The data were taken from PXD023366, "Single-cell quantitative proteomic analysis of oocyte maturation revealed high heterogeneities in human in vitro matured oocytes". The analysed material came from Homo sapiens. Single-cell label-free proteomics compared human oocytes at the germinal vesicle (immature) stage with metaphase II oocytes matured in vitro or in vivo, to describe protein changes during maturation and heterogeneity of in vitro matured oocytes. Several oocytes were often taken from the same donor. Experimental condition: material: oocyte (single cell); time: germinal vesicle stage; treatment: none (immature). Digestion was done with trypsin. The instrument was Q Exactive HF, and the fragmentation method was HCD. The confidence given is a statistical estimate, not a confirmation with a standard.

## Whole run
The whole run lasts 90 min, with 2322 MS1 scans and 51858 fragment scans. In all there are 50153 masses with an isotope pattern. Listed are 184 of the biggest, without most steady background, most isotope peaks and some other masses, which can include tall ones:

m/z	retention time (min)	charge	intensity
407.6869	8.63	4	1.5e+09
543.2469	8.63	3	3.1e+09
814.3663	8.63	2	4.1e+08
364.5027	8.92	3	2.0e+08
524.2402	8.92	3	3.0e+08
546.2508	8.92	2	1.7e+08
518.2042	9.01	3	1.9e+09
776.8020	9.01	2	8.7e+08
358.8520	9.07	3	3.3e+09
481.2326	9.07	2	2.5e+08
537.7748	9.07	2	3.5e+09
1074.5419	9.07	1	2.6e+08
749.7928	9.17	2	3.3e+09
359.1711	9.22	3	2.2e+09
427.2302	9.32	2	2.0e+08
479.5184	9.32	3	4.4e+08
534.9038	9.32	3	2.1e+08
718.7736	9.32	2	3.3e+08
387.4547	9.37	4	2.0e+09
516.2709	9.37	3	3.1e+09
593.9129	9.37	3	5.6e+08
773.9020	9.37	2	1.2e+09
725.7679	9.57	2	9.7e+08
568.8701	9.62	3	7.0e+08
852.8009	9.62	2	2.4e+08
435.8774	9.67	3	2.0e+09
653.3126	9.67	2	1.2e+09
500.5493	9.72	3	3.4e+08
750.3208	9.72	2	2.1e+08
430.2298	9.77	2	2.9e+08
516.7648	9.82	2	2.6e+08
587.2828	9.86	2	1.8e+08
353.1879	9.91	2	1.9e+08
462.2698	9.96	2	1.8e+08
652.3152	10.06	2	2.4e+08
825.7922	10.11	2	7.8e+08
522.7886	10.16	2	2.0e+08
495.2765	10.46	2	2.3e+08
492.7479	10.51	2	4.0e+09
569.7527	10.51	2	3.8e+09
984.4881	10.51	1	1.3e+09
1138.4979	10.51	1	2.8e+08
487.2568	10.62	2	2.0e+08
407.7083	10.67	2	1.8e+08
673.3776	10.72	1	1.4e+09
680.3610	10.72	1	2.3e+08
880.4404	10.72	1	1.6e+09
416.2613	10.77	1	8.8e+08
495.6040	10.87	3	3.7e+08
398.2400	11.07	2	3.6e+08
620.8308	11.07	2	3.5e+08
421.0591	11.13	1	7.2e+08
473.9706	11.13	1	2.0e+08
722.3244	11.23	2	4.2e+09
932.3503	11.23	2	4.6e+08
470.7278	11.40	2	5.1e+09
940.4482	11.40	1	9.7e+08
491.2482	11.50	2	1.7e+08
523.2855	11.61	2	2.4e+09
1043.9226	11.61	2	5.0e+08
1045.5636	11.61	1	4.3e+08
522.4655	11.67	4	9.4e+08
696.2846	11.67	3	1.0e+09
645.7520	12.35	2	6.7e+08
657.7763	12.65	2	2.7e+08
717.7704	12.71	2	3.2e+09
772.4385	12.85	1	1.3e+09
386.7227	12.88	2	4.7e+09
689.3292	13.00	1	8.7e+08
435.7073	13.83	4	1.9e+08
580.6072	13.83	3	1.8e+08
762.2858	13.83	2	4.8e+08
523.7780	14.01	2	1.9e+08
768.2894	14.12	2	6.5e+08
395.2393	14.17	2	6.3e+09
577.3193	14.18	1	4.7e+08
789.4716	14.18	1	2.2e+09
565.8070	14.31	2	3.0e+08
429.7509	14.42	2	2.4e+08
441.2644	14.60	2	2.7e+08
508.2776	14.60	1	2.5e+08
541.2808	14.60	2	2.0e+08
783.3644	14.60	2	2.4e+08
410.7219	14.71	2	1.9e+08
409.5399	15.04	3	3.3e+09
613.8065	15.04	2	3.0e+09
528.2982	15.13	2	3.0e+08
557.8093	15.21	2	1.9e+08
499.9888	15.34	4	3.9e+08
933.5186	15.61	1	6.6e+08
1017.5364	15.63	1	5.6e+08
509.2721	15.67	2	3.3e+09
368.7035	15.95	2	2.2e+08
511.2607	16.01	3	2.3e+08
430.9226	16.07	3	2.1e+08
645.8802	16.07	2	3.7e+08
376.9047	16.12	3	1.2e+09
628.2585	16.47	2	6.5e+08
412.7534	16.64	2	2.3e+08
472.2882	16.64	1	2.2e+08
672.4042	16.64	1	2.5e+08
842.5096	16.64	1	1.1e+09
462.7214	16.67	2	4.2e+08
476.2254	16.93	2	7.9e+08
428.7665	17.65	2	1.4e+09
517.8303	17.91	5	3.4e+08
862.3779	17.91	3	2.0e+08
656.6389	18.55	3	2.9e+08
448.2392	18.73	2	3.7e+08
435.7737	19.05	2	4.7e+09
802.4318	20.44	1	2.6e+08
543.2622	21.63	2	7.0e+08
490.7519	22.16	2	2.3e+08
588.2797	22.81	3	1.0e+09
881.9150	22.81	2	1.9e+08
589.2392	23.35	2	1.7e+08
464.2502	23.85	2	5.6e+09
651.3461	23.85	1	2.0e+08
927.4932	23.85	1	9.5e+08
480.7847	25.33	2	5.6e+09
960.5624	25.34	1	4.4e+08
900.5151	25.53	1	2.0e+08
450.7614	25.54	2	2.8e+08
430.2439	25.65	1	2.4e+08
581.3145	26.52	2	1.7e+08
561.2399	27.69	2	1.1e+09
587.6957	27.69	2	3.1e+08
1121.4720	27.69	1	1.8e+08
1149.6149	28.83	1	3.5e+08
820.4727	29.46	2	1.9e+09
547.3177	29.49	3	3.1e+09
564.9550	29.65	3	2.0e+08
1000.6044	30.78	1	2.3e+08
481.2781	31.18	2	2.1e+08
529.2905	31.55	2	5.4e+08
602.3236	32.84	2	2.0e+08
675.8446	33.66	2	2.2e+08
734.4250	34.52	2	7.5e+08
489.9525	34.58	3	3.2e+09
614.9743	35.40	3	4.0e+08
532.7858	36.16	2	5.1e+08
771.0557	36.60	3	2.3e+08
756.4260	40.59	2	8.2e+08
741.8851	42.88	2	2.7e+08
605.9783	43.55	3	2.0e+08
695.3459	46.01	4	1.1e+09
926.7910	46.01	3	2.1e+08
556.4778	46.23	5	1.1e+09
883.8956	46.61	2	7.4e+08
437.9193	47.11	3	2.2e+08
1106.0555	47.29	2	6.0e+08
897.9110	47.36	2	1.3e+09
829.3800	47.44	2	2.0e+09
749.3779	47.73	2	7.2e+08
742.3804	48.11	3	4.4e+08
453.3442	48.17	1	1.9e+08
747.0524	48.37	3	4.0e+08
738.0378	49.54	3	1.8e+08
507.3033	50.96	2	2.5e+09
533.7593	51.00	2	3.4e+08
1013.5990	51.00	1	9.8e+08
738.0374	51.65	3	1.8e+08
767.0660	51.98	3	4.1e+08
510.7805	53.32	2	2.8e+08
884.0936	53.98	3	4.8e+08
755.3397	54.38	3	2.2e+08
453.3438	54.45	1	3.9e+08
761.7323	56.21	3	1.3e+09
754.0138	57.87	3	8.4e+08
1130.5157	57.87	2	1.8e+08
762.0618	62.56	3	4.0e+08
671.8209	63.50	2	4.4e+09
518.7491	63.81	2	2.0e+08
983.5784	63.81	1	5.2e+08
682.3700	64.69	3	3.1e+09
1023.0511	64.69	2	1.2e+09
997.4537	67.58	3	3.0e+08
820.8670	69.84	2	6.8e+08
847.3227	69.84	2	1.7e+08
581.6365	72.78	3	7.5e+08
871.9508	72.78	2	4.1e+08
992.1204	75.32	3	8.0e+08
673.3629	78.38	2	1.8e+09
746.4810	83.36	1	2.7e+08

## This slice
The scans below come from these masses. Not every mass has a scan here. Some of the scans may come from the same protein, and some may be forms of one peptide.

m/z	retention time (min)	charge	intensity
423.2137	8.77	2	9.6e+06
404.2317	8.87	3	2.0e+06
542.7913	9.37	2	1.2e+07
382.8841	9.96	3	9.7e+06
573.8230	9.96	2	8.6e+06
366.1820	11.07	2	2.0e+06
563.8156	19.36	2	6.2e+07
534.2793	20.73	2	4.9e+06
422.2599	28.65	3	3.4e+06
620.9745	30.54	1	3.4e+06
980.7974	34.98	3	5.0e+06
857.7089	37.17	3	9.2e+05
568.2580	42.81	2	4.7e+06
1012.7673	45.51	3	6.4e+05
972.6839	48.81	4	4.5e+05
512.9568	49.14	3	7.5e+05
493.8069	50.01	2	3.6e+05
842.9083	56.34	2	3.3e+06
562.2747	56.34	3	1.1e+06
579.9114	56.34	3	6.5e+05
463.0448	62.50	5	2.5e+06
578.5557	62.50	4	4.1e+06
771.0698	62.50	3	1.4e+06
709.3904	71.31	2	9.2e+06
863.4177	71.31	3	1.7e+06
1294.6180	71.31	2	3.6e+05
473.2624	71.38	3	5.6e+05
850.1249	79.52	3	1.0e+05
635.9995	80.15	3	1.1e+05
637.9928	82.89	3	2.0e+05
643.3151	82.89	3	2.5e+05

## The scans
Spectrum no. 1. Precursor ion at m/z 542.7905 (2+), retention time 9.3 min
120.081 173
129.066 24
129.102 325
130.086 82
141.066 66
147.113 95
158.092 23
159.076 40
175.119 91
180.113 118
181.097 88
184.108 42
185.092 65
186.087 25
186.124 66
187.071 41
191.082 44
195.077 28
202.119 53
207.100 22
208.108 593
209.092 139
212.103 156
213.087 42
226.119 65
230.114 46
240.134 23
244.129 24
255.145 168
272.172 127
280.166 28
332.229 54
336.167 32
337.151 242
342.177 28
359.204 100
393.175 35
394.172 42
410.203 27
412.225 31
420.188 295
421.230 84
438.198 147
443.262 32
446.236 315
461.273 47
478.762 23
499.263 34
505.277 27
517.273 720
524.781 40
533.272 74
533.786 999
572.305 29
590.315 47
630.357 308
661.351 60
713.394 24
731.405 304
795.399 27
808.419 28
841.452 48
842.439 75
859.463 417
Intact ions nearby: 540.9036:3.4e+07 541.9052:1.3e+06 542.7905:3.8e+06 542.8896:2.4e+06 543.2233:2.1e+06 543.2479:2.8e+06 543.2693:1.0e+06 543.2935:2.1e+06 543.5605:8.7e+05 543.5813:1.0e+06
Peak assignments:
ion	m/z
y1	175.119
y2	272.172
y3	359.204
y4	446.236
y5	517.273
y6	630.357
y7	731.405
y8	859.463
y9++	478.762
b2	226.119
y1-NH3	158.092
y2-NH3	255.145
y3-NH3	342.177
y5-H2O	499.263
y7-H2O	713.394
y8-H2O	841.452
y8-NH3	842.439
y8-H2O++	421.230
b2-H2O	208.108
b2-NH3	209.092
b3-H2O	336.167
b3-NH3	337.151
b4-NH3	438.198
b8-H2O	795.399
precursor-H2O++	533.786
int AS-H2O	141.066
int AS	159.076
int SP	185.092
int QT-CO	202.119
int QT-H2O	212.103
int QT	230.114
Best match: QPQTLASSPR (prob. 99%)
From: Astacin-like metalloendopeptidase (ASTL, Q6HA08)

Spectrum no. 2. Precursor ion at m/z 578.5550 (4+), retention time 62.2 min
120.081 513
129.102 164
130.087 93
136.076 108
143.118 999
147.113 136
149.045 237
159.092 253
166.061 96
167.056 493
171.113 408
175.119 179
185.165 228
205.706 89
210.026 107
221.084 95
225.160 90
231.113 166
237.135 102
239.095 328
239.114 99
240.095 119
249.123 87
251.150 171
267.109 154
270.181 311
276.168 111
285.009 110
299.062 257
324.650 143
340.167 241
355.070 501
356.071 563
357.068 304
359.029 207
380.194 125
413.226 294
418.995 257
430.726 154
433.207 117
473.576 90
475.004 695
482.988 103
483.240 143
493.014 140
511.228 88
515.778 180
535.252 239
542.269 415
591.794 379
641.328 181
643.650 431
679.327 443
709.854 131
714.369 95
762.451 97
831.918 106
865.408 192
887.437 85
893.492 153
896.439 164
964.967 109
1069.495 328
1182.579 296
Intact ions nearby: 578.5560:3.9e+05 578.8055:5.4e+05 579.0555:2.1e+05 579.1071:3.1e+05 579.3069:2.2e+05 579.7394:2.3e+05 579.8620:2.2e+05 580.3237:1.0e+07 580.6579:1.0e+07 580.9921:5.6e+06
Peak assignments:
ion	m/z
y1	175.119
y2	276.168
y3	413.226
y4	542.269
y5	679.327
y5++	340.167
y6	865.408
y6++	433.207
y8	1069.495
y8++	535.252
y9	1182.579
y9++	591.794
y10++	641.328
y11++	709.854
y11+++	473.576
y13++	831.918
y14++	896.439
y15++	964.967
y15+++	643.650
y17+++	714.369
b2	171.113
b3	270.181
b7	762.451
b8	893.492
b9++	515.778
y14-H2O++	887.437
a2	143.118
int HV	237.135
int HT	239.114
int LH	251.150
int HE	267.109
int LHE	380.194
imm(F)	120.081
imm(W)	159.092
Best match: GIVLHELMHVLGFWHEHTR (prob. 99%)
From: Astacin-like metalloendopeptidase (ASTL, Q6HA08)

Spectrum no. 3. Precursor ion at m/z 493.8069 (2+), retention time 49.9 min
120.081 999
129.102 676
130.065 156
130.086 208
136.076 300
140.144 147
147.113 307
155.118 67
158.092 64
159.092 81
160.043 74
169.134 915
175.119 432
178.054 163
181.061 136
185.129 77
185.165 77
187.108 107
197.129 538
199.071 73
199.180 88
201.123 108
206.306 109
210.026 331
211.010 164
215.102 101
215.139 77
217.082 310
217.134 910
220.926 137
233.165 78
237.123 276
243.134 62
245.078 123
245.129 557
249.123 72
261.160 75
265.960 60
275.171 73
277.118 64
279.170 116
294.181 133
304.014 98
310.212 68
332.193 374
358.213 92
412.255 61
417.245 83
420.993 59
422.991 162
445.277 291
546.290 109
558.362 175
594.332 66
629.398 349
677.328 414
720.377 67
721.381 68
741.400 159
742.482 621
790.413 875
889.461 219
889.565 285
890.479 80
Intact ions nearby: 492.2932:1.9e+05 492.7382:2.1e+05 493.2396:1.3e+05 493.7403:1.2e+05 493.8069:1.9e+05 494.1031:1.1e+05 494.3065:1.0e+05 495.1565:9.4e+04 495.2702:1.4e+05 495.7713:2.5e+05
Peak assignments:
ion	m/z
y1	147.113
y4	417.245
y6	629.398
y7	742.482
b2	245.129
b3	358.213
y1-H2O	129.102
y1-NH3	130.086
a2	217.134
int PIV	310.212
imm(F)	120.081
Best match: FPIVLVGNK (prob. 90%)
From: GTP-binding protein Di-Ras3 (DIRAS3, O95661)

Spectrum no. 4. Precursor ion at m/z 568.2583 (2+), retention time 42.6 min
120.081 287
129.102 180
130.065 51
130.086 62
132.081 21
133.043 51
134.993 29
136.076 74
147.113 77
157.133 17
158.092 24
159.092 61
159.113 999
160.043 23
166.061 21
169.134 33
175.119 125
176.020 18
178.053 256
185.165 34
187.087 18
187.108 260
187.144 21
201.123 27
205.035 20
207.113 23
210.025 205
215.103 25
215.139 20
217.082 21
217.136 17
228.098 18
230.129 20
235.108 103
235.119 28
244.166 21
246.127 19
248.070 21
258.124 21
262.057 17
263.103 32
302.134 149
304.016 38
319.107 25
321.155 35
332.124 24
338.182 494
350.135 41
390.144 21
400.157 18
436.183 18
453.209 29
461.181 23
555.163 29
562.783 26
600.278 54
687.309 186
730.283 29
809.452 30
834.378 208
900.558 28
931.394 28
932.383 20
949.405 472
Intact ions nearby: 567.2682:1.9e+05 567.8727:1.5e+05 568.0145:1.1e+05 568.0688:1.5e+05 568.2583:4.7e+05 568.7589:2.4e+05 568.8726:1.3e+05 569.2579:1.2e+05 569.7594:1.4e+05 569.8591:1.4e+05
Peak assignments:
ion	m/z
y1	175.119
y2	338.182
y3	453.209
y4	600.278
y5	687.309
y6	834.378
y7	949.405
b2	187.108
b3	302.134
y1-NH3	158.092
y2-NH3	321.155
y3-NH3	436.183
y7-H2O	931.394
y7-NH3	932.383
a2	159.113
int FS-CO	207.113
int VD	215.103
int FS	235.108
int DF	263.103
int DFS-H2O	332.124
int DFS	350.135
imm(F)	120.081
imm(Y)	136.076
Best match: SVDFSFDYR (prob. 99%)
From: Protein disulfide-isomerase A4 (PDIA4, P13667)

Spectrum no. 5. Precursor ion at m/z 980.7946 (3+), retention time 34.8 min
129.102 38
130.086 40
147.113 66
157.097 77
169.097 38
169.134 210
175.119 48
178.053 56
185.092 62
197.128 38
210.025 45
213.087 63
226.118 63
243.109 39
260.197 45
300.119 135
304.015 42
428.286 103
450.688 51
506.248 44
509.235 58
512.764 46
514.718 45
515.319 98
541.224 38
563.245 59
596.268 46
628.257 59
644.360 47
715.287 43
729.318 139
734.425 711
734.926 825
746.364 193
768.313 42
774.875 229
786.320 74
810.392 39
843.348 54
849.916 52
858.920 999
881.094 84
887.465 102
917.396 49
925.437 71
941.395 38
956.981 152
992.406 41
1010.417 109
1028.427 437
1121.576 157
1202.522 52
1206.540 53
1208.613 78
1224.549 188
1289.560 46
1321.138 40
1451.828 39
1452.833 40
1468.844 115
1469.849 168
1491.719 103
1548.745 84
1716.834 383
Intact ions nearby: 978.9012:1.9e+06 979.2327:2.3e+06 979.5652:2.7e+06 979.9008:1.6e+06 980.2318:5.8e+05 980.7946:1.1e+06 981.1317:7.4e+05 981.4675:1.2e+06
Peak assignments:
ion	m/z
y1	147.113
y2	260.197
y4	428.286
y5	515.319
y6	644.360
y8	887.465
y9++	512.764
y10	1121.576
y11	1208.613
y14	1491.719
y14++	746.364
y15	1548.745
y15++	774.875
y16++	810.392
y17	1716.834
y17++	858.920
y19++	956.981
y28++	1321.138
y28+++	881.094
b2	185.092
b3	300.119
b6	541.224
b7	628.257
b8	715.287
b9	786.320
b10	843.348
b12	1028.427
b14	1224.549
y1-H2O	129.102
y1-NH3	130.086
y17-H2O++	849.916
b9-H2O	768.313
b12-H2O	1010.417
b14-H2O	1206.540
a2	157.097
int PA	169.097
int PV-CO	169.134
int PV	197.128
int PD	213.087
int QP	226.118
int GGQ	243.109
int PAGPGE	509.235
Best match: SPDPSGSSAGGQPVPAGPGESPHGWESPALK (prob. 95%); alternatively PSDPSGSSAGGQPVPAGPGESPHGWESPALK (prob. 5%)
From: Astacin-like metalloendopeptidase (ASTL, Q6HA08)

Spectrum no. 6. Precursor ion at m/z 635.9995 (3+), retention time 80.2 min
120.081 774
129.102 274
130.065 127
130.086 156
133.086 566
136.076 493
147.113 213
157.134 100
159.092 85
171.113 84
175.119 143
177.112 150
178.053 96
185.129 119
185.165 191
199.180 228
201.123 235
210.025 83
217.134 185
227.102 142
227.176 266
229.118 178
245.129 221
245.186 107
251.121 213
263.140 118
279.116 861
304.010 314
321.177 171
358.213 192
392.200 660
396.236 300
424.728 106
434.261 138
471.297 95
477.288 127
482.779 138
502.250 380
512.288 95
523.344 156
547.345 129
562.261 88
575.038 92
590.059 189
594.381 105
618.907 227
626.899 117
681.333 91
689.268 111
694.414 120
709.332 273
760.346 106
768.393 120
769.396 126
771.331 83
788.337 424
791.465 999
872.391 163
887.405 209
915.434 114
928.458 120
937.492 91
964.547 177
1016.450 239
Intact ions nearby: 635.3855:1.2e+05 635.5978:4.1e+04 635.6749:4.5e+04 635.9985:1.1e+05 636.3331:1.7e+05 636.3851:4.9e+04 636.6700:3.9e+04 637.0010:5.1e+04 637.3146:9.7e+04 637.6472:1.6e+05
Peak assignments:
ion	m/z
y1	147.113
y3	321.177
y4	434.261
y5	547.345
y6	694.414
y7	791.465
y7++	396.236
b7	689.268
b8	788.337
b9	887.405
b10	1016.450
y1-H2O	129.102
y1-NH3	130.086
a8	760.346
int PFL	358.213
int PFLL	471.297
imm(F)	120.081
imm(W)	159.092
Best match: WPM[Oxidation]GGSGVVEVPFLLSSK (prob. 98%)
From: Astacin-like metalloendopeptidase (ASTL, Q6HA08)

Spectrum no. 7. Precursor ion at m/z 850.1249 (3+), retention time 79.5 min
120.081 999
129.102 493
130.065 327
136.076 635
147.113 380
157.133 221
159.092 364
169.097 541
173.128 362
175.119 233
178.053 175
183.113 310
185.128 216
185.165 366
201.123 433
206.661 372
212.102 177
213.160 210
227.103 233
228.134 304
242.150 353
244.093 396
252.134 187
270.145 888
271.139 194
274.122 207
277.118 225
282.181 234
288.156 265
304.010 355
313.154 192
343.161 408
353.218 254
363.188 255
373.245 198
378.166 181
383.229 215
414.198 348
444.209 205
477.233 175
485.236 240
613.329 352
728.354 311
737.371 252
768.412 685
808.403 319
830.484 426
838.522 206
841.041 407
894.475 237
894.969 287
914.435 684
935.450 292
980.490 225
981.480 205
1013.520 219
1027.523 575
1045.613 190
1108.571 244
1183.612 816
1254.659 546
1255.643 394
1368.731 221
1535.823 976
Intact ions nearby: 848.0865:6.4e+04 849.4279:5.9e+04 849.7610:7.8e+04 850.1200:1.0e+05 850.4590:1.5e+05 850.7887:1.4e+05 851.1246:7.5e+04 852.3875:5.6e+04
Peak assignments:
ion	m/z
y1	147.113
y3	363.188
y5	613.329
y6	728.354
y7	914.435
y8	1027.523
y10	1183.612
y11	1254.659
y14	1535.823
y14++	768.412
b2	201.123
b3	288.156
b10	1013.520
y1-H2O	129.102
y9-H2O	1108.571
y17-H2O++	894.475
y17-NH3++	894.969
b2-H2O	183.113
b3-H2O	270.145
b4-H2O	383.229
a2	173.128
int AL-CO	157.133
int AP	169.097
int AL	185.128
int VL-CO	185.165
int VL	213.160
int VQ	228.134
int LQ	242.150
int QD	244.093
int QAA	271.139
int PAL	282.181
int QDV	343.161
int APAL	353.218
int DVQA	414.198
int SLQD	444.209
imm(W)	159.092
Best match: LSSLQDVQAAPALAGVLWDHLSEK (prob. 90%)
From: Serine/threonine-protein kinase 32C (STK32C, Q86UX6)

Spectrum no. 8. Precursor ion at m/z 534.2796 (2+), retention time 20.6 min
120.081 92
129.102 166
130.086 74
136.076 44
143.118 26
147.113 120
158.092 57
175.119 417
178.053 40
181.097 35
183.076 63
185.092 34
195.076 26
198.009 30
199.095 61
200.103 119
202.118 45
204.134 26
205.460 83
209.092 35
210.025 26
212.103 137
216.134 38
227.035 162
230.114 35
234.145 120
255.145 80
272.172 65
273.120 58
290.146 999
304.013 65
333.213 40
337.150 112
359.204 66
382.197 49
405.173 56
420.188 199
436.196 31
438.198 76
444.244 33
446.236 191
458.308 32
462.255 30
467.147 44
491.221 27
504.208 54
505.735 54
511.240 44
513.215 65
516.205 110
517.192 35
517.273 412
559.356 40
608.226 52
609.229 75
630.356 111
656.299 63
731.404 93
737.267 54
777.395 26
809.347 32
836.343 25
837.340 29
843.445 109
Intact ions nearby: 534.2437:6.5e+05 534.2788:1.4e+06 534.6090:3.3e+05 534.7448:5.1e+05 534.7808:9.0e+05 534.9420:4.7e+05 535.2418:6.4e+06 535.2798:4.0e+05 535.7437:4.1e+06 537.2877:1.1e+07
Against scan 1, this peptide measures about 17.02 Da lighter. The peaks in common include scan 1's y1, y2, y3, y4, y5, y6 and y7. Moved by the same mass: scan 1's b2 to 209.092.
Peak assignments:
ion	m/z
y1	175.119
y2	272.172
y3	359.204
y4	446.236
y5	517.273
y6	630.356
y7	731.404
b2	209.092
b3	337.150
b4	438.198
y1-NH3	158.092
y2-NH3	255.145
b4-H2O	420.188
a2	181.097
Best match: [Gln->pyro-Glu]-QPQTLASSPR (prob. 99%)
From: Astacin-like metalloendopeptidase (ASTL, Q6HA08)

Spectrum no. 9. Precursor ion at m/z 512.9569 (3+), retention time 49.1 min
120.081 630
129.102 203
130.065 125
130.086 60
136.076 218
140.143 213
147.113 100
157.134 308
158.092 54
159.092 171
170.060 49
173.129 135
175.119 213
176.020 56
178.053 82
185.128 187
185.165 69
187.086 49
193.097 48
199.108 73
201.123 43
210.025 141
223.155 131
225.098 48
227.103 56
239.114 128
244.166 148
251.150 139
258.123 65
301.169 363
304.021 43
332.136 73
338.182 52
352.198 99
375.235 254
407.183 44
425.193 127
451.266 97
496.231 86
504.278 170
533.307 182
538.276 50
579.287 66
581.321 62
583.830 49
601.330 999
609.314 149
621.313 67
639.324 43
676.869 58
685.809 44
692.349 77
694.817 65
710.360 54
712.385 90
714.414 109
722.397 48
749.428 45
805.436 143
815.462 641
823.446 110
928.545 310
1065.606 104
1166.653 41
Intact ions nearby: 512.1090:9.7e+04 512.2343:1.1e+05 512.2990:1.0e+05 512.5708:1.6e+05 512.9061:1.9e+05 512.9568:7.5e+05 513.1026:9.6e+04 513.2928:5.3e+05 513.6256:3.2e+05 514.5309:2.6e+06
Peak assignments:
ion	m/z
y1	175.119
y3	375.235
y4	504.278
y5	601.330
y5++	301.169
y6	714.414
y7	815.462
y8	928.545
y9	1065.606
y9++	533.307
y10	1166.653
y10++	583.830
y11++	676.869
y12++	712.385
b2	185.128
b5	609.314
b6	722.397
b7	823.446
y1-NH3	158.092
b7-H2O	805.436
a2	157.134
a5	581.321
int SL-CO	173.129
int PE-CO	199.108
int SL	201.123
int HI-CO	223.155
int PE	227.103
int TH	239.114
int HI	251.150
int AW	258.123
int THI	352.198
int WTH-H2O	407.183
int WTH	425.193
int AWTH	496.231
int WTHI	538.276
imm(W)	159.092
Best match: IAWTHITIPESLR (prob. 99%)
From: Toll-interacting protein (TOLLIP, Q9H0E2)

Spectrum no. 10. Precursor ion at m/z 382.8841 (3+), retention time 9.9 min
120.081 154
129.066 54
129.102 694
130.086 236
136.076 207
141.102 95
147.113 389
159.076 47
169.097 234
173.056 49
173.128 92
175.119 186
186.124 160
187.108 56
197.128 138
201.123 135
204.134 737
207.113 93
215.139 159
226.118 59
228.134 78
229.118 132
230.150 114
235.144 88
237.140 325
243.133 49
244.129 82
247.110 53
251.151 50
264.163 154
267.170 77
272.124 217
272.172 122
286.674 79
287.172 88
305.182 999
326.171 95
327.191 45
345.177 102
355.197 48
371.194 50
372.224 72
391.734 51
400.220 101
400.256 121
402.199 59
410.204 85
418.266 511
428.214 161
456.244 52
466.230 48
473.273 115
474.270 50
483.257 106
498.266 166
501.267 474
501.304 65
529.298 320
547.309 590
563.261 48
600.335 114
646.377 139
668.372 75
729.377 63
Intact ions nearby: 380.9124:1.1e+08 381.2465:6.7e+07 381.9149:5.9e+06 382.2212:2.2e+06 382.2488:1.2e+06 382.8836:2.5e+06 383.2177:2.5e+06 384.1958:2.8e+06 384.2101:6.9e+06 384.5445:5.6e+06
Peak assignments:
ion	m/z
y1	147.113
y2	204.134
y3	305.182
y4	418.266
y5	547.309
y6	646.377
b2	230.150
b3	345.177
b4	402.199
b5	501.267
b6	600.335
b7	729.377
y1-H2O	129.102
y1-NH3	130.086
y2-H2O	186.124
y2-NH3	187.108
y3-H2O	287.172
y4-H2O	400.256
y4-NH3++	201.123
y5-H2O	529.298
b5-H2O	483.257
a5	473.273
int TG	159.076
int DG	173.056
int IT-H2O	197.128
int IT	215.139
int VE	229.118
int EI	243.133
int KD	244.129
int DGV	272.124
int DGVV	371.194
int KDGV	400.220
Best match: TKDGVVEITGK (prob. 99%)
From: Heat shock protein beta-1 (HSPB1, P04792)

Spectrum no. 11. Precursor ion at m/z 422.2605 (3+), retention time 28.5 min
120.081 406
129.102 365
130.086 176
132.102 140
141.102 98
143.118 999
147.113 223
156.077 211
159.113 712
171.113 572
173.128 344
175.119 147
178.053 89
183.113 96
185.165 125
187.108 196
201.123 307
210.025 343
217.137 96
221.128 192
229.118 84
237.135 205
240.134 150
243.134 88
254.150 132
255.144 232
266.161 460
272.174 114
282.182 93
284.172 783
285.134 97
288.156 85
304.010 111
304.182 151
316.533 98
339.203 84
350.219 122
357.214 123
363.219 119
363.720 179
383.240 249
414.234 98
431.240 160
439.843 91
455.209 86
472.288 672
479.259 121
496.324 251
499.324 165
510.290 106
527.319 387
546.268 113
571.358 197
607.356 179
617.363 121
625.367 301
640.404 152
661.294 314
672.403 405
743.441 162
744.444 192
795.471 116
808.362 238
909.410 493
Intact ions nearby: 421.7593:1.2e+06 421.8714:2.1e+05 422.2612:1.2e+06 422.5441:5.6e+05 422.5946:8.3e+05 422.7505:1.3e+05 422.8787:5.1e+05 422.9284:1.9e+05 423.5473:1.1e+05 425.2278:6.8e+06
Peak assignments:
ion	m/z
y1	147.113
y2	284.172
y3	383.240
y4	496.324
y5	625.367
y7	795.471
b3	357.214
b5	527.319
b6	640.404
y1-H2O	129.102
y1-NH3	130.086
y2-H2O	266.161
y5-H2O	607.356
y5-H2O++	304.182
b3-H2O	339.203
b5-NH3	510.290
a5	499.324
int LVH	350.219
int ELVH	479.259
Best match: KLDIGLELVHK (prob. 99%)
From: Tudor and KH domain-containing protein (TDRKH, Q9Y2W6)
Looks chimeric with: VATVSLPR/2 at m/z 421.76, with b2 171.113, y1 175.119, y2 272.174, y4 472.288, y5 571.358, y6 672.403, y7 743.441

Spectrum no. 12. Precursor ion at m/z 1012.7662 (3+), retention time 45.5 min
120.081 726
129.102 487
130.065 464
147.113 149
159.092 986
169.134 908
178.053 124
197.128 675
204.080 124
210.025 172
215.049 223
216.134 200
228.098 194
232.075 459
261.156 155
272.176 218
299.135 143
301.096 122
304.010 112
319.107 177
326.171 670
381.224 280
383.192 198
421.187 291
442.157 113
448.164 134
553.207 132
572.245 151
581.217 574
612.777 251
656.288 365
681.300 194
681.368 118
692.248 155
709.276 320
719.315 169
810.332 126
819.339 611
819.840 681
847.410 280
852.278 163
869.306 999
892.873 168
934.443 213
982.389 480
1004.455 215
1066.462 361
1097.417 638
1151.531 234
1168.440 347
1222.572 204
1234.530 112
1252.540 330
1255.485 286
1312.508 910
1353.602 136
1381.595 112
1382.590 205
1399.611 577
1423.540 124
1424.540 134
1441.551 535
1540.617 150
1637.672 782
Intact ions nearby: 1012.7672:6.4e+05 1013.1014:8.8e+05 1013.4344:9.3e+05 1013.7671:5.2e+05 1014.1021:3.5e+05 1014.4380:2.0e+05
Peak assignments:
ion	m/z
y1	147.113
y2	261.156
y3	421.187
y4	581.217
y5	709.276
y6	869.306
y7	982.389
y8	1097.417
y10	1255.485
y11	1312.508
y12	1441.551
y13	1540.617
y14	1637.672
y14++	819.339
y15++	892.873
b2	232.075
b3	319.107
b5	553.207
b6	681.300
b10	1066.462
b11	1252.540
b12	1399.611
y1-H2O	129.102
y5-NH3	692.248
y6-NH3	852.278
y12-H2O	1423.540
y14-H2O++	810.332
b3-H2O	301.096
b4-H2O	448.164
b11-H2O	1234.530
b12-H2O	1381.595
b12-NH3	1382.590
a2	204.080
int PV-CO	169.134
int PV	197.128
int SK	216.134
int PSN	299.135
int PVE	326.171
int PVEG	383.192
int PSNSW	572.245
int PSNSWF	719.315
imm(F)	120.081
imm(W)	159.092
y14++ M+1	819.840
y12-H2O M+1	1424.540
Best match: AC[Carbamidomethyl]SFSKPSNSWFPVEGSADIC[Carbamidomethyl]QC[Carbamidomethyl]C[Carbamidomethyl]NK (prob. 99%)
From: Zona pellucida sperm-binding protein 3 (ZP3, P21754)

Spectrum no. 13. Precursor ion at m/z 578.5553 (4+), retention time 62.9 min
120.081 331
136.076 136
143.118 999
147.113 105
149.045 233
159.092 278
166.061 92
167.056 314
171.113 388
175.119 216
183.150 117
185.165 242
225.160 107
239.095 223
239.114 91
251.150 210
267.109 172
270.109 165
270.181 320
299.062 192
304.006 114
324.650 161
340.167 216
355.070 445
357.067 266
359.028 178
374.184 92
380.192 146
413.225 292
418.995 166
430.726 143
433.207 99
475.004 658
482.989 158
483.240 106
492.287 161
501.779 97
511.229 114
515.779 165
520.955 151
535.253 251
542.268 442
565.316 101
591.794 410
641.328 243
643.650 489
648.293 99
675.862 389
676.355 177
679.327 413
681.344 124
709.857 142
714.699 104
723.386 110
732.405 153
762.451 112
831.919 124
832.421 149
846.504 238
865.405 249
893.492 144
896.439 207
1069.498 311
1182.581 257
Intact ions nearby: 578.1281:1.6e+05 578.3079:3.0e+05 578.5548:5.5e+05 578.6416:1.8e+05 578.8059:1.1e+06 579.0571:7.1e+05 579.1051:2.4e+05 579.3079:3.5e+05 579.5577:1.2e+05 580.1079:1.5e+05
Same precursor as scan 2. Shared peaks include scan 2's y8++, y9, y9++, y10++, y11++, y13++, y14++ and y15+++.
Peak assignments:
ion	m/z
y1	175.119
y3	413.225
y4	542.268
y5	679.327
y5++	340.167
y6	865.405
y6++	433.207
y8	1069.498
y8++	535.253
y9	1182.581
y9++	591.794
y10++	641.328
y11++	709.857
y13++	831.919
y14++	896.439
y15+++	643.650
y16+++	681.344
b2	171.113
b3	270.181
b7	762.451
b8	893.492
b9++	515.779
b10++	565.316
a2	143.118
int HT	239.114
int LH	251.150
int HE	267.109
int LHE	380.192
imm(F)	120.081
imm(W)	159.092
y13++ M+1	832.421
Best match: GIVLHELMHVLGFWHEHTR (prob. 99%)
From: Astacin-like metalloendopeptidase (ASTL, Q6HA08)

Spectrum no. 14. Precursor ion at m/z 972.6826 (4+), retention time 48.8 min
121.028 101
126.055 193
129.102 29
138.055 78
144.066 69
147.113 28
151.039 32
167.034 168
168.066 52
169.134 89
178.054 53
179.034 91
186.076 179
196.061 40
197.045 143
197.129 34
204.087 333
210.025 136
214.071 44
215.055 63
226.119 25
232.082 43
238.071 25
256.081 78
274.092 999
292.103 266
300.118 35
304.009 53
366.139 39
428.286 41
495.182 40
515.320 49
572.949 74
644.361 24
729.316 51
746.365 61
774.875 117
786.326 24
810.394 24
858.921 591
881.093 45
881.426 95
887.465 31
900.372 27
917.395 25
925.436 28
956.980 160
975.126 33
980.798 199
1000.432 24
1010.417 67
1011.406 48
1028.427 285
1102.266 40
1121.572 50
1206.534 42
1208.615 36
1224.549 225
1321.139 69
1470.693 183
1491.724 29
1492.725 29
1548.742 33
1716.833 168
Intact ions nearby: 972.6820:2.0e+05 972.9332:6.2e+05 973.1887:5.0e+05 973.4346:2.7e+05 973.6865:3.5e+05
Peak assignments:
ion	m/z
y1	147.113
y4	428.286
y5	515.320
y6	644.361
y8	887.465
y10	1121.572
y11	1208.615
y14	1491.724
y14++	746.365
y15	1548.742
y15++	774.875
y16++	810.394
y17	1716.833
y17++	858.921
y17+++	572.949
y19++	956.980
y28++	1321.139
y28+++	881.093
b3	300.118
b9	786.326
b11	900.372
b12	1028.427
b14	1224.549
y1-H2O	129.102
b12-H2O	1010.417
b12-NH3	1011.406
b14-H2O	1206.534
a12	1000.432
HexNAc fragment oxonium	138.055
HexNAc fragment oxonium	144.066
HexNAc-2H2O oxonium	168.066
HexNAc-H2O oxonium	186.076
HexNAc oxonium	204.087
NeuAc-H2O oxonium	274.092
NeuAc oxonium	292.103
HexHexNAc oxonium	366.139
Y0+++	980.798
Y0++	1470.693
int PV-CO	169.134
int PV	197.129
int QP	226.119
y28+++ M+1	881.426
y14 M+1	1492.725
Best match: SPDPSGSSAGGQPVPAGPGESPHGWESPALK + O-linked sugar of composition HexNAc1Hex1NeuAc2 (+947.323 Da) (site open) (prob. 90%)
From: Astacin-like metalloendopeptidase (ASTL, Q6HA08)

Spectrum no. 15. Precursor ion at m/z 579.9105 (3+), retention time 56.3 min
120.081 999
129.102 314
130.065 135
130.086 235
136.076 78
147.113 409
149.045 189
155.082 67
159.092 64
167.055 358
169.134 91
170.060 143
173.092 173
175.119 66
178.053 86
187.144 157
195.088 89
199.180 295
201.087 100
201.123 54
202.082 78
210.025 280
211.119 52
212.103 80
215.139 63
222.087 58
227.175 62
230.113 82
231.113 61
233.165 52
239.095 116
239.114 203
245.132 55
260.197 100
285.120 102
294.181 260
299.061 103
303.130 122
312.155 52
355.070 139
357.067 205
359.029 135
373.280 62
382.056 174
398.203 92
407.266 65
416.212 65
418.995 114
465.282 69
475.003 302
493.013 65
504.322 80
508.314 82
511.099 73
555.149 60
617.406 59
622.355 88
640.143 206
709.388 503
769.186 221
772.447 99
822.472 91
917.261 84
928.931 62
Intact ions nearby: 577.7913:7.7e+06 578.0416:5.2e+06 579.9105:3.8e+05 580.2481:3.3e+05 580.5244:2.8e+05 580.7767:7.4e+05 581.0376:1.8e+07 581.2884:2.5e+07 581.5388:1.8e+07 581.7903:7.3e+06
Peak assignments:
ion	m/z
y1	147.113
y2	294.181
y3	407.266
y4	508.314
y5	622.355
y6	709.388
y7	822.472
b2	201.087
b4	511.099
b5	640.143
b6	769.186
y1-H2O	129.102
y1-NH3	130.086
a2	173.092
int SNT-H2O	285.120
int SNT	303.130
int ISNT	416.212
imm(F)	120.081
Best match: AEQEEEFISNTLFK + an iron(III) ion in place of three protons (+52.911 Da) (site open) (prob. 90%)
From: Coiled-coil domain-containing protein 6 (CCDC6, Q16204)

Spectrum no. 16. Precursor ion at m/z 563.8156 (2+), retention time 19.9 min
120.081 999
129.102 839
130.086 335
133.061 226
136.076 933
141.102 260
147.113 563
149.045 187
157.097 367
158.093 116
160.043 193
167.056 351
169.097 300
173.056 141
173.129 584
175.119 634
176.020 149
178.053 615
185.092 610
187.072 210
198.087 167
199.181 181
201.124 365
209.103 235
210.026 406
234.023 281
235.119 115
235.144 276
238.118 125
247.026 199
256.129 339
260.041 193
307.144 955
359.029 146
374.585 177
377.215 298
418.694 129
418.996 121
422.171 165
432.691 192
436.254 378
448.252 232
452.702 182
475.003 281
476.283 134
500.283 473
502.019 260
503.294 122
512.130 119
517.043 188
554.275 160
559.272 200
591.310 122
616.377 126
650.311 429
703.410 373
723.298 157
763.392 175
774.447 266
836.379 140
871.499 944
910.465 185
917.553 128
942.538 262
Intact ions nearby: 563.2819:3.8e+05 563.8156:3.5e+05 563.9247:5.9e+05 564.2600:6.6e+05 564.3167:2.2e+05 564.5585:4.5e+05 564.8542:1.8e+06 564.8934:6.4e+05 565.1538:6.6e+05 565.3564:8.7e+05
Peak assignments:
ion	m/z
y1	175.119
y4	503.294
y5	616.377
y6	703.410
y7	774.447
y8	871.499
y8++	436.254
y9	942.538
b2	185.092
b3	256.129
y1-NH3	158.093
b3-H2O	238.118
a2	157.097
Best match: SPAPASLSLQR (prob. 99%)
From: Astacin-like metalloendopeptidase (ASTL, Q6HA08)

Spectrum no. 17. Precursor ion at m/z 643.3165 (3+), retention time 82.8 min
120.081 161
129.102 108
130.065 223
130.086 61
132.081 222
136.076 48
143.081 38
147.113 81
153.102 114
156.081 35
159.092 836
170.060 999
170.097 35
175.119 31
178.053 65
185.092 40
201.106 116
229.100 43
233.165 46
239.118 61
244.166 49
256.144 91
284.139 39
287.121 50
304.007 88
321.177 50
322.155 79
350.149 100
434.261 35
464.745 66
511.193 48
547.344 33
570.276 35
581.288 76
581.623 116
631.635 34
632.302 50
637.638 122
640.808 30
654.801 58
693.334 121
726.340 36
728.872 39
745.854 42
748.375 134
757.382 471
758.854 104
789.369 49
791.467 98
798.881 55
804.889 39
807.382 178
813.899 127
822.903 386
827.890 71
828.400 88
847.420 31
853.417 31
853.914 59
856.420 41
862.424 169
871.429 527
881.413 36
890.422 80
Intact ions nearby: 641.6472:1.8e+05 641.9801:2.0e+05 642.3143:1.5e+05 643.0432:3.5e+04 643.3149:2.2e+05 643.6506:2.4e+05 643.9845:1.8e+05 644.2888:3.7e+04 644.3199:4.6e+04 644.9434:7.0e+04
Relative to scan 6, the neutral mass is about 21.95 Da heavier. Recurring here: scan 6's y1, y3, y4, y5 and y7.
Peak assignments:
ion	m/z
y1	147.113
y3	321.177
y4	434.261
y5	547.344
y7	791.467
y14++	728.872
y15++	757.382
y16++	822.903
y17+++	581.288
b2	284.139
y1-H2O	129.102
y1-NH3	130.086
y15-H2O++	748.375
y16-H2O++	813.899
y17-H2O++	862.424
a2	256.144
precursor-NH3+++	637.638
int PM-CO	201.106
int PM	229.100
imm(F)	120.081
imm(W)	159.092
y17+++ M+1	581.623
Best match: WPMGGSGVVEVPFLLSSK and a calcium ion in place of two protons (+37.947 Da), position not fixed by the fragments (prob. 90%)
From: Astacin-like metalloendopeptidase (ASTL, Q6HA08)

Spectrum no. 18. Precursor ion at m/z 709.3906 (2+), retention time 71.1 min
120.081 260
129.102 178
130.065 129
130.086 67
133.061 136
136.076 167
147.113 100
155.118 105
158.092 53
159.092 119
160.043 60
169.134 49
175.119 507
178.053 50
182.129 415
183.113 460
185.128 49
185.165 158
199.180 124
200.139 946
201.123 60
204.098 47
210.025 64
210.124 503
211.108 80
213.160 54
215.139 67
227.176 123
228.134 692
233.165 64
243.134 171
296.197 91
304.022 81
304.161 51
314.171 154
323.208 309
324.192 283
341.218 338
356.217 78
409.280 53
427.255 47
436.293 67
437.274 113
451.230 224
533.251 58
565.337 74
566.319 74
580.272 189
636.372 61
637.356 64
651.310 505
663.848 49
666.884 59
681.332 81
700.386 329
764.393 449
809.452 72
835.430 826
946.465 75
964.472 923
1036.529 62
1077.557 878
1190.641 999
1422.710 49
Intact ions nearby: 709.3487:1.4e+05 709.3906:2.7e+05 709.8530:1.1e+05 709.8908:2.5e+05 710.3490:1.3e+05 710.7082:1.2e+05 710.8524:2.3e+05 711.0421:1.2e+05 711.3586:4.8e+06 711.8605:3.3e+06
Peak assignments:
ion	m/z
y1	175.119
y2	304.161
y3	451.230
y4	580.272
y5	651.310
y6	764.393
y7	835.430
y8	964.472
y9	1077.557
y10	1190.641
b2	228.134
b3	341.218
y1-NH3	158.092
y8-H2O	946.465
b2-H2O	210.124
b2-NH3	211.108
b3-H2O	323.208
b3-NH3	324.192
b4-H2O	436.293
b4-NH3	437.274
b5-H2O	565.337
b5-NH3	566.319
b6-H2O	636.372
b6-NH3	637.356
a2	200.139
precursor-H2O++	700.386
int AL	185.128
int VI-CO	185.165
int IL-CO	199.180
int VI	213.160
int LE-CO	215.139
int IL	227.176
int LE	243.134
int LEA	314.171
int ILE	356.217
int ILEA	427.255
imm(F)	120.081
Best match: QVILEALAEFER (prob. 99%)
From: Astacin-like metalloendopeptidase (ASTL, Q6HA08)

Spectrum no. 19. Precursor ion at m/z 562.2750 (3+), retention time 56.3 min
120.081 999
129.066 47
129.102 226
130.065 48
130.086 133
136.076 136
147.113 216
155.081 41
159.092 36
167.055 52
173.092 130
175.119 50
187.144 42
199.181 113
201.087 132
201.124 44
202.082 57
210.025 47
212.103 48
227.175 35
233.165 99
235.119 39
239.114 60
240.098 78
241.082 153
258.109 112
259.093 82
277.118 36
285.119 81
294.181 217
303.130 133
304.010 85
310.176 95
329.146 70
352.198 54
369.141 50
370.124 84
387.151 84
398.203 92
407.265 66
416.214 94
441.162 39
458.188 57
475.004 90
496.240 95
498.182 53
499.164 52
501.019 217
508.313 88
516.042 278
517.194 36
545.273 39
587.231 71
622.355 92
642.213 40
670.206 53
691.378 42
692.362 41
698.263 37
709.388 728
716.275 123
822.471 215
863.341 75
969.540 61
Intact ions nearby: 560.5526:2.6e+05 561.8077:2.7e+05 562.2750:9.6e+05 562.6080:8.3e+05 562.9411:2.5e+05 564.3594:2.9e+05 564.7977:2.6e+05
Compared with scan 15, this peptide measures about 52.91 Da lighter. Shared peaks include that scan's b2, y1, y2, y3, y4, y5, y6 and y7. Shifted by that mass: scan 15's b4 to 458.188, b5 to 587.231, b6 to 716.275.
Peak assignments:
ion	m/z
y1	147.113
y2	294.181
y3	407.265
y4	508.313
y5	622.355
y6	709.388
y7	822.471
y8	969.540
b2	201.087
b3	329.146
b4	458.188
b5	587.231
b6	716.275
b7	863.341
y1-H2O	129.102
y1-NH3	130.086
y6-H2O	691.378
y6-NH3	692.362
b4-NH3	441.162
b6-H2O	698.263
a2	173.092
int IS	201.124
int SN	202.082
int EQ-H2O	240.098
int EE-H2O	241.082
int EQ	258.109
int EE	259.093
int EF	277.118
int SNT-H2O	285.119
int SNT	303.130
int EQE-H2O	369.141
int EQE	387.151
int ISNT	416.214
imm(F)	120.081
Best match: AEQEEEFISNTLFK (prob. 99%)
From: Coiled-coil domain-containing protein 6 (CCDC6, Q16204)

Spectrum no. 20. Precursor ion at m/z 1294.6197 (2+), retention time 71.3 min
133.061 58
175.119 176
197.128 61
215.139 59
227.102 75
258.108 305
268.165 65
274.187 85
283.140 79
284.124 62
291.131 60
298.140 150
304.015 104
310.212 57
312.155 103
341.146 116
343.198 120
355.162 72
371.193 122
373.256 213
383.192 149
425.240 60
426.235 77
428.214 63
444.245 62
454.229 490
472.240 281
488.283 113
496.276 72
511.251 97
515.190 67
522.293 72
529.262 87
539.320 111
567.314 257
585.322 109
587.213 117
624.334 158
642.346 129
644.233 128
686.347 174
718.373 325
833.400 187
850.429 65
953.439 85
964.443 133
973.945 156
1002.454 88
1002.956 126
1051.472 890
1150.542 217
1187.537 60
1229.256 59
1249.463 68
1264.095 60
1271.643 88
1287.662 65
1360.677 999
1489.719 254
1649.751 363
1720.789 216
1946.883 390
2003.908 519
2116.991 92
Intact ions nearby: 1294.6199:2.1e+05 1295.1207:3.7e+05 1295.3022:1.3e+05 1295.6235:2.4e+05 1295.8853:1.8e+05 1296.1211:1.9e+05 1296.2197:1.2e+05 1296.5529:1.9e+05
Peak assignments:
ion	m/z
y1	175.119
y2	274.187
y3	373.256
y4	488.283
y6	718.373
y7	833.400
y8	964.443
y9	1051.472
y10	1150.542
y12	1360.677
y13	1489.719
y14	1649.751
y15	1720.789
y17	1946.883
y17++	973.945
y18	2003.908
y18++	1002.454
y19	2116.991
b3	258.108
b4	371.193
b5	472.240
b6	585.322
b7	642.346
b5-H2O	454.229
b6-H2O	567.314
b7-H2O	624.334
b9-H2O	850.429
a4	343.198
a5	444.245
int LT-H2O	197.128
int LT	215.139
int PE	227.102
int LGP	268.165
int GPE	284.124
int PEA	298.140
int PLV	310.212
int GPEA	355.162
int PEAC[Carbamidomethyl]E	587.213
y18++ M+1	1002.956
Best match: AADLTLGPEAC[Carbamidomethyl]EPLVSMDTEDVVR (prob. 99%)
From: Zona pellucida sperm-binding protein 3 (ZP3, P21754)

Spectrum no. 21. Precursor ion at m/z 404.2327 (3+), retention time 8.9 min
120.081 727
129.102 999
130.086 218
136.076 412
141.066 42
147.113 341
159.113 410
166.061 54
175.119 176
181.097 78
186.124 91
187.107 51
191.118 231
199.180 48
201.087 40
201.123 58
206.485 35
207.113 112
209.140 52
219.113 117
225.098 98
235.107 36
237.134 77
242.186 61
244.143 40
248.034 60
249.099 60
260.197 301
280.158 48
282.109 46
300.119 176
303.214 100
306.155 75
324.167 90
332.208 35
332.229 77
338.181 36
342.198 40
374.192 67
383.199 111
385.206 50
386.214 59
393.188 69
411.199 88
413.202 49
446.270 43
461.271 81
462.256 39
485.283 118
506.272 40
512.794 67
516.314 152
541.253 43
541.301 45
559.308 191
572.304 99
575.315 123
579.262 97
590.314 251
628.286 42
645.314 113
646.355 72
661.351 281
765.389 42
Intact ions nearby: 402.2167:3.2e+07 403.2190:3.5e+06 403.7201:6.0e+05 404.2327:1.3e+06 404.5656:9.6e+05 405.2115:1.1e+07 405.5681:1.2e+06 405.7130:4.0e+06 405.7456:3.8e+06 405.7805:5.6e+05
Peak assignments:
ion	m/z
y1	147.113
y2	260.197
y4	462.256
y5	559.308
y5++	280.158
y9++	512.794
y9+++	342.198
b2	187.107
b3	324.167
b4	411.199
y1-H2O	129.102
y1-NH3	130.086
y2-H2O	242.186
y5-H2O	541.301
b3-H2O	306.155
b4-H2O	393.188
b5-H2O	506.272
a2	159.113
int PSD-H2O	282.109
int PSD	300.119
int HSL	338.181
int PSDI	413.202
Best match: SVHSLKPSDIK (prob. 99%)
From: Phospholipase B1, membrane-associated (PLB1, Q6P1J6)

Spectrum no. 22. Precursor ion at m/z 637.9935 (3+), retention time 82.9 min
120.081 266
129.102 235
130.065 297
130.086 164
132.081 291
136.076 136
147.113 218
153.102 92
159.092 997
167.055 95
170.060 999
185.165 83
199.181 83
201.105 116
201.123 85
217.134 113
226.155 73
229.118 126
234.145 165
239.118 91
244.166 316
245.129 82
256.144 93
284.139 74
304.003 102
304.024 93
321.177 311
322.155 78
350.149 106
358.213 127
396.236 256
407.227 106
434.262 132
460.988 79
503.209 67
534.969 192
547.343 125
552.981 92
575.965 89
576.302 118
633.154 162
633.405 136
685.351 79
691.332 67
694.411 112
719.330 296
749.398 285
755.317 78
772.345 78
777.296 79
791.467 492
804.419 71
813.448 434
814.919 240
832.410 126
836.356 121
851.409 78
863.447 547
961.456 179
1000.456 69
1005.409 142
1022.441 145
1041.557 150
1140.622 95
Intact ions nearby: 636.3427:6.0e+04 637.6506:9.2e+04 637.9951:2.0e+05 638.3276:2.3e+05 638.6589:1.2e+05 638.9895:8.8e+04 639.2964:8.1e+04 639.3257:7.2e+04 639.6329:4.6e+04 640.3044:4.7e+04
Against scan 6, this peptide measures about 5.98 Da heavier. The peaks in common include that scan's y1, y3, y4, y5, y6, y7 and y7++. Moved by the same mass: scan 6's b10 to 1022.441.
Peak assignments:
ion	m/z
y1	147.113
y2	234.145
y3	321.177
y4	434.262
y5	547.343
y6	694.411
y7	791.467
y7++	396.236
y9	1041.557
y10	1140.622
y15++	749.398
y16++	814.919
y17++	863.447
y17+++	575.965
b2	284.139
b8	772.345
b10	1022.441
y1-H2O	129.102
y1-NH3	130.086
a2	256.144
int LS	201.123
int PF-CO	217.134
int PF	245.129
int PFL	358.213
imm(F)	120.081
imm(W)	159.092
y17+++ M+1	576.302
Best match: WPMGGSGVVEVPFLLSSK with a sodium ion in place of a proton (+21.982 Da); the site is not settled (prob. 90%)
From: Astacin-like metalloendopeptidase (ASTL, Q6HA08)

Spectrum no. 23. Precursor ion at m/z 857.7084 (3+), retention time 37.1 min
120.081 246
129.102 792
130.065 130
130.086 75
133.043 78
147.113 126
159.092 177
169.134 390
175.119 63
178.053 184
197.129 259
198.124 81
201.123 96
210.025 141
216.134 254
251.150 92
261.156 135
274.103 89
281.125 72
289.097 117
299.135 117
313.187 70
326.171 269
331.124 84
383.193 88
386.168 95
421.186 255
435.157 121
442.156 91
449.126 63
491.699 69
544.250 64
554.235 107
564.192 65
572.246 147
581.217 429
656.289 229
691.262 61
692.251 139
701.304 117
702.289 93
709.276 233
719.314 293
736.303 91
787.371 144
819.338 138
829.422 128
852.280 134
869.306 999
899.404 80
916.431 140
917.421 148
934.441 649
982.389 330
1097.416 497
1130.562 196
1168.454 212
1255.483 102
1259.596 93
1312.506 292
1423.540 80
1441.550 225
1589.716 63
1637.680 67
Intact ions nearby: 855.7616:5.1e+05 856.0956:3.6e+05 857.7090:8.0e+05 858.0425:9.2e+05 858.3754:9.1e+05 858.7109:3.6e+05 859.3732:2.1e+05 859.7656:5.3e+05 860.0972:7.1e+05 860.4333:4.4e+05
Relative to scan 12, the neutral mass is about 465.17 Da lighter. Shared peaks include that scan's y6, y7, y8, y10, y11, y12, y14 and y14++. Shifted by that mass: that scan's b6 to 216.134 (b2 here), b11 to 787.371 (b7 here), b12 to 934.441 (b8 here).
Peak assignments:
ion	m/z
y1	147.113
y2	261.156
y3	421.186
y4	581.217
y5	709.276
y6	869.306
y6++	435.157
y7	982.389
y7++	491.699
y8	1097.416
y9	1168.454
y10	1255.483
y11	1312.506
y12	1441.550
y14	1637.680
y14++	819.338
b2	216.134
b3	313.187
b7	787.371
b8	934.441
b10	1130.562
b11	1259.596
b15	1589.716
y1-H2O	129.102
y1-NH3	130.086
y4-NH3	564.192
y5-NH3	692.251
y6-NH3	852.280
y12-H2O	1423.540
b2-H2O	198.124
b4-NH3	383.193
b8-H2O	916.431
b8-NH3	917.421
int PV-CO	169.134
int PV	197.129
int EGS	274.103
int PSN-H2O	281.125
int C[Carbamidomethyl]Q	289.097
int PSN	299.135
int PVE	326.171
int GSAD	331.124
int PSNS	386.168
int C[Carbamidomethyl]QC[Carbamidomethyl]	449.126
int PSNSW	572.246
int PSNSWF	719.314
imm(F)	120.081
imm(C(cam))	133.043
imm(W)	159.092
Best match: SKPSNSWFPVEGSADIC[Carbamidomethyl]QC[Carbamidomethyl]C[Carbamidomethyl]NK (prob. 99%)
From: Zona pellucida sperm-binding protein 3 (ZP3, P21754)

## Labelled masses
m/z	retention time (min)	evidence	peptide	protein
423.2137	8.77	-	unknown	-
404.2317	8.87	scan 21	SVHSLKPSDIK	PLB1
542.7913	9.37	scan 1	QPQTLASSPR	ASTL
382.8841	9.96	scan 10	TKDGVVEITGK	HSPB1
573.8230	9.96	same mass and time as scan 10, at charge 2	TKDGVVEITGK	HSPB1
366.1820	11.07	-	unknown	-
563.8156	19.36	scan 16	SPAPASLSLQR	ASTL
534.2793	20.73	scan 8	[Gln->pyro-Glu]-QPQTLASSPR	ASTL
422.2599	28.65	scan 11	KLDIGLELVHK	TDRKH
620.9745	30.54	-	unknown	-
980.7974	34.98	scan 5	SPDPSGSSAGGQPVPAGPGESPHGWESPALK	ASTL
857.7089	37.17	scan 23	SKPSNSWFPVEGSADIC[Carbamidomethyl]QC[Carbamidomethyl]C[Carbamidomethyl]NK	ZP3
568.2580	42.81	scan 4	SVDFSFDYR	PDIA4
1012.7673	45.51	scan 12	AC[Carbamidomethyl]SFSKPSNSWFPVEGSADIC[Carbamidomethyl]QC[Carbamidomethyl]C[Carbamidomethyl]NK	ZP3
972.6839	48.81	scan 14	SPDPSGSSAGGQPVPAGPGESPHGWESPALK and O-linked sugar of composition HexNAc1Hex1NeuAc2 (+947.323 Da), position not fixed by the fragments	ASTL
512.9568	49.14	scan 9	IAWTHITIPESLR	TOLLIP
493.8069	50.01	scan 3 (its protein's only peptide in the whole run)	FPIVLVGNK	DIRAS3 (rests on one peptide)
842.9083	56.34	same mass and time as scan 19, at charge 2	AEQEEEFISNTLFK	CCDC6
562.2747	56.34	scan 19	AEQEEEFISNTLFK	CCDC6
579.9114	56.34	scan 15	AEQEEEFISNTLFK, carrying an iron(III) ion in place of three protons (+52.911 Da) at an undetermined site	CCDC6
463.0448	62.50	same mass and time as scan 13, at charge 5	GIVLHELMHVLGFWHEHTR	ASTL
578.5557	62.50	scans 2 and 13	GIVLHELMHVLGFWHEHTR	ASTL
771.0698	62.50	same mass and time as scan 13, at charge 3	GIVLHELMHVLGFWHEHTR	ASTL
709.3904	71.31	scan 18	QVILEALAEFER	ASTL
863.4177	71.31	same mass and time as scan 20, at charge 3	AADLTLGPEAC[Carbamidomethyl]EPLVSMDTEDVVR	ZP3
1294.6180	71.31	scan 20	AADLTLGPEAC[Carbamidomethyl]EPLVSMDTEDVVR	ZP3
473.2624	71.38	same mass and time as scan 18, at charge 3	QVILEALAEFER	ASTL
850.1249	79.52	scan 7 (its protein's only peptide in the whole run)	LSSLQDVQAAPALAGVLWDHLSEK	STK32C (rests on one peptide)
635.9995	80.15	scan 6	WPM[Oxidation]GGSGVVEVPFLLSSK	ASTL
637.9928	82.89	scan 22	WPMGGSGVVEVPFLLSSK + a sodium ion in place of a proton (+21.982 Da) (site open)	ASTL
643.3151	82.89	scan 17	WPMGGSGVVEVPFLLSSK and a calcium ion in place of two protons (+37.947 Da), position not fixed by the fragments	ASTL

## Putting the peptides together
- Scans 1, 2, 5, 6, 8, 13, 14, 16, 17, 18 and 22: 6 peptides of Astacin-like metalloendopeptidase (ASTL, Q6HA08). These scans cover residues 94-111, 118-129, 178-196, 301-311, 322-352 and 362-371 of its 431 residues.
- Scans 12, 20 and 23: 3 peptides of Zona pellucida sperm-binding protein 3 (ZP3, P21754). These scans cover residues 68-91 and 299-324 of its 424 residues.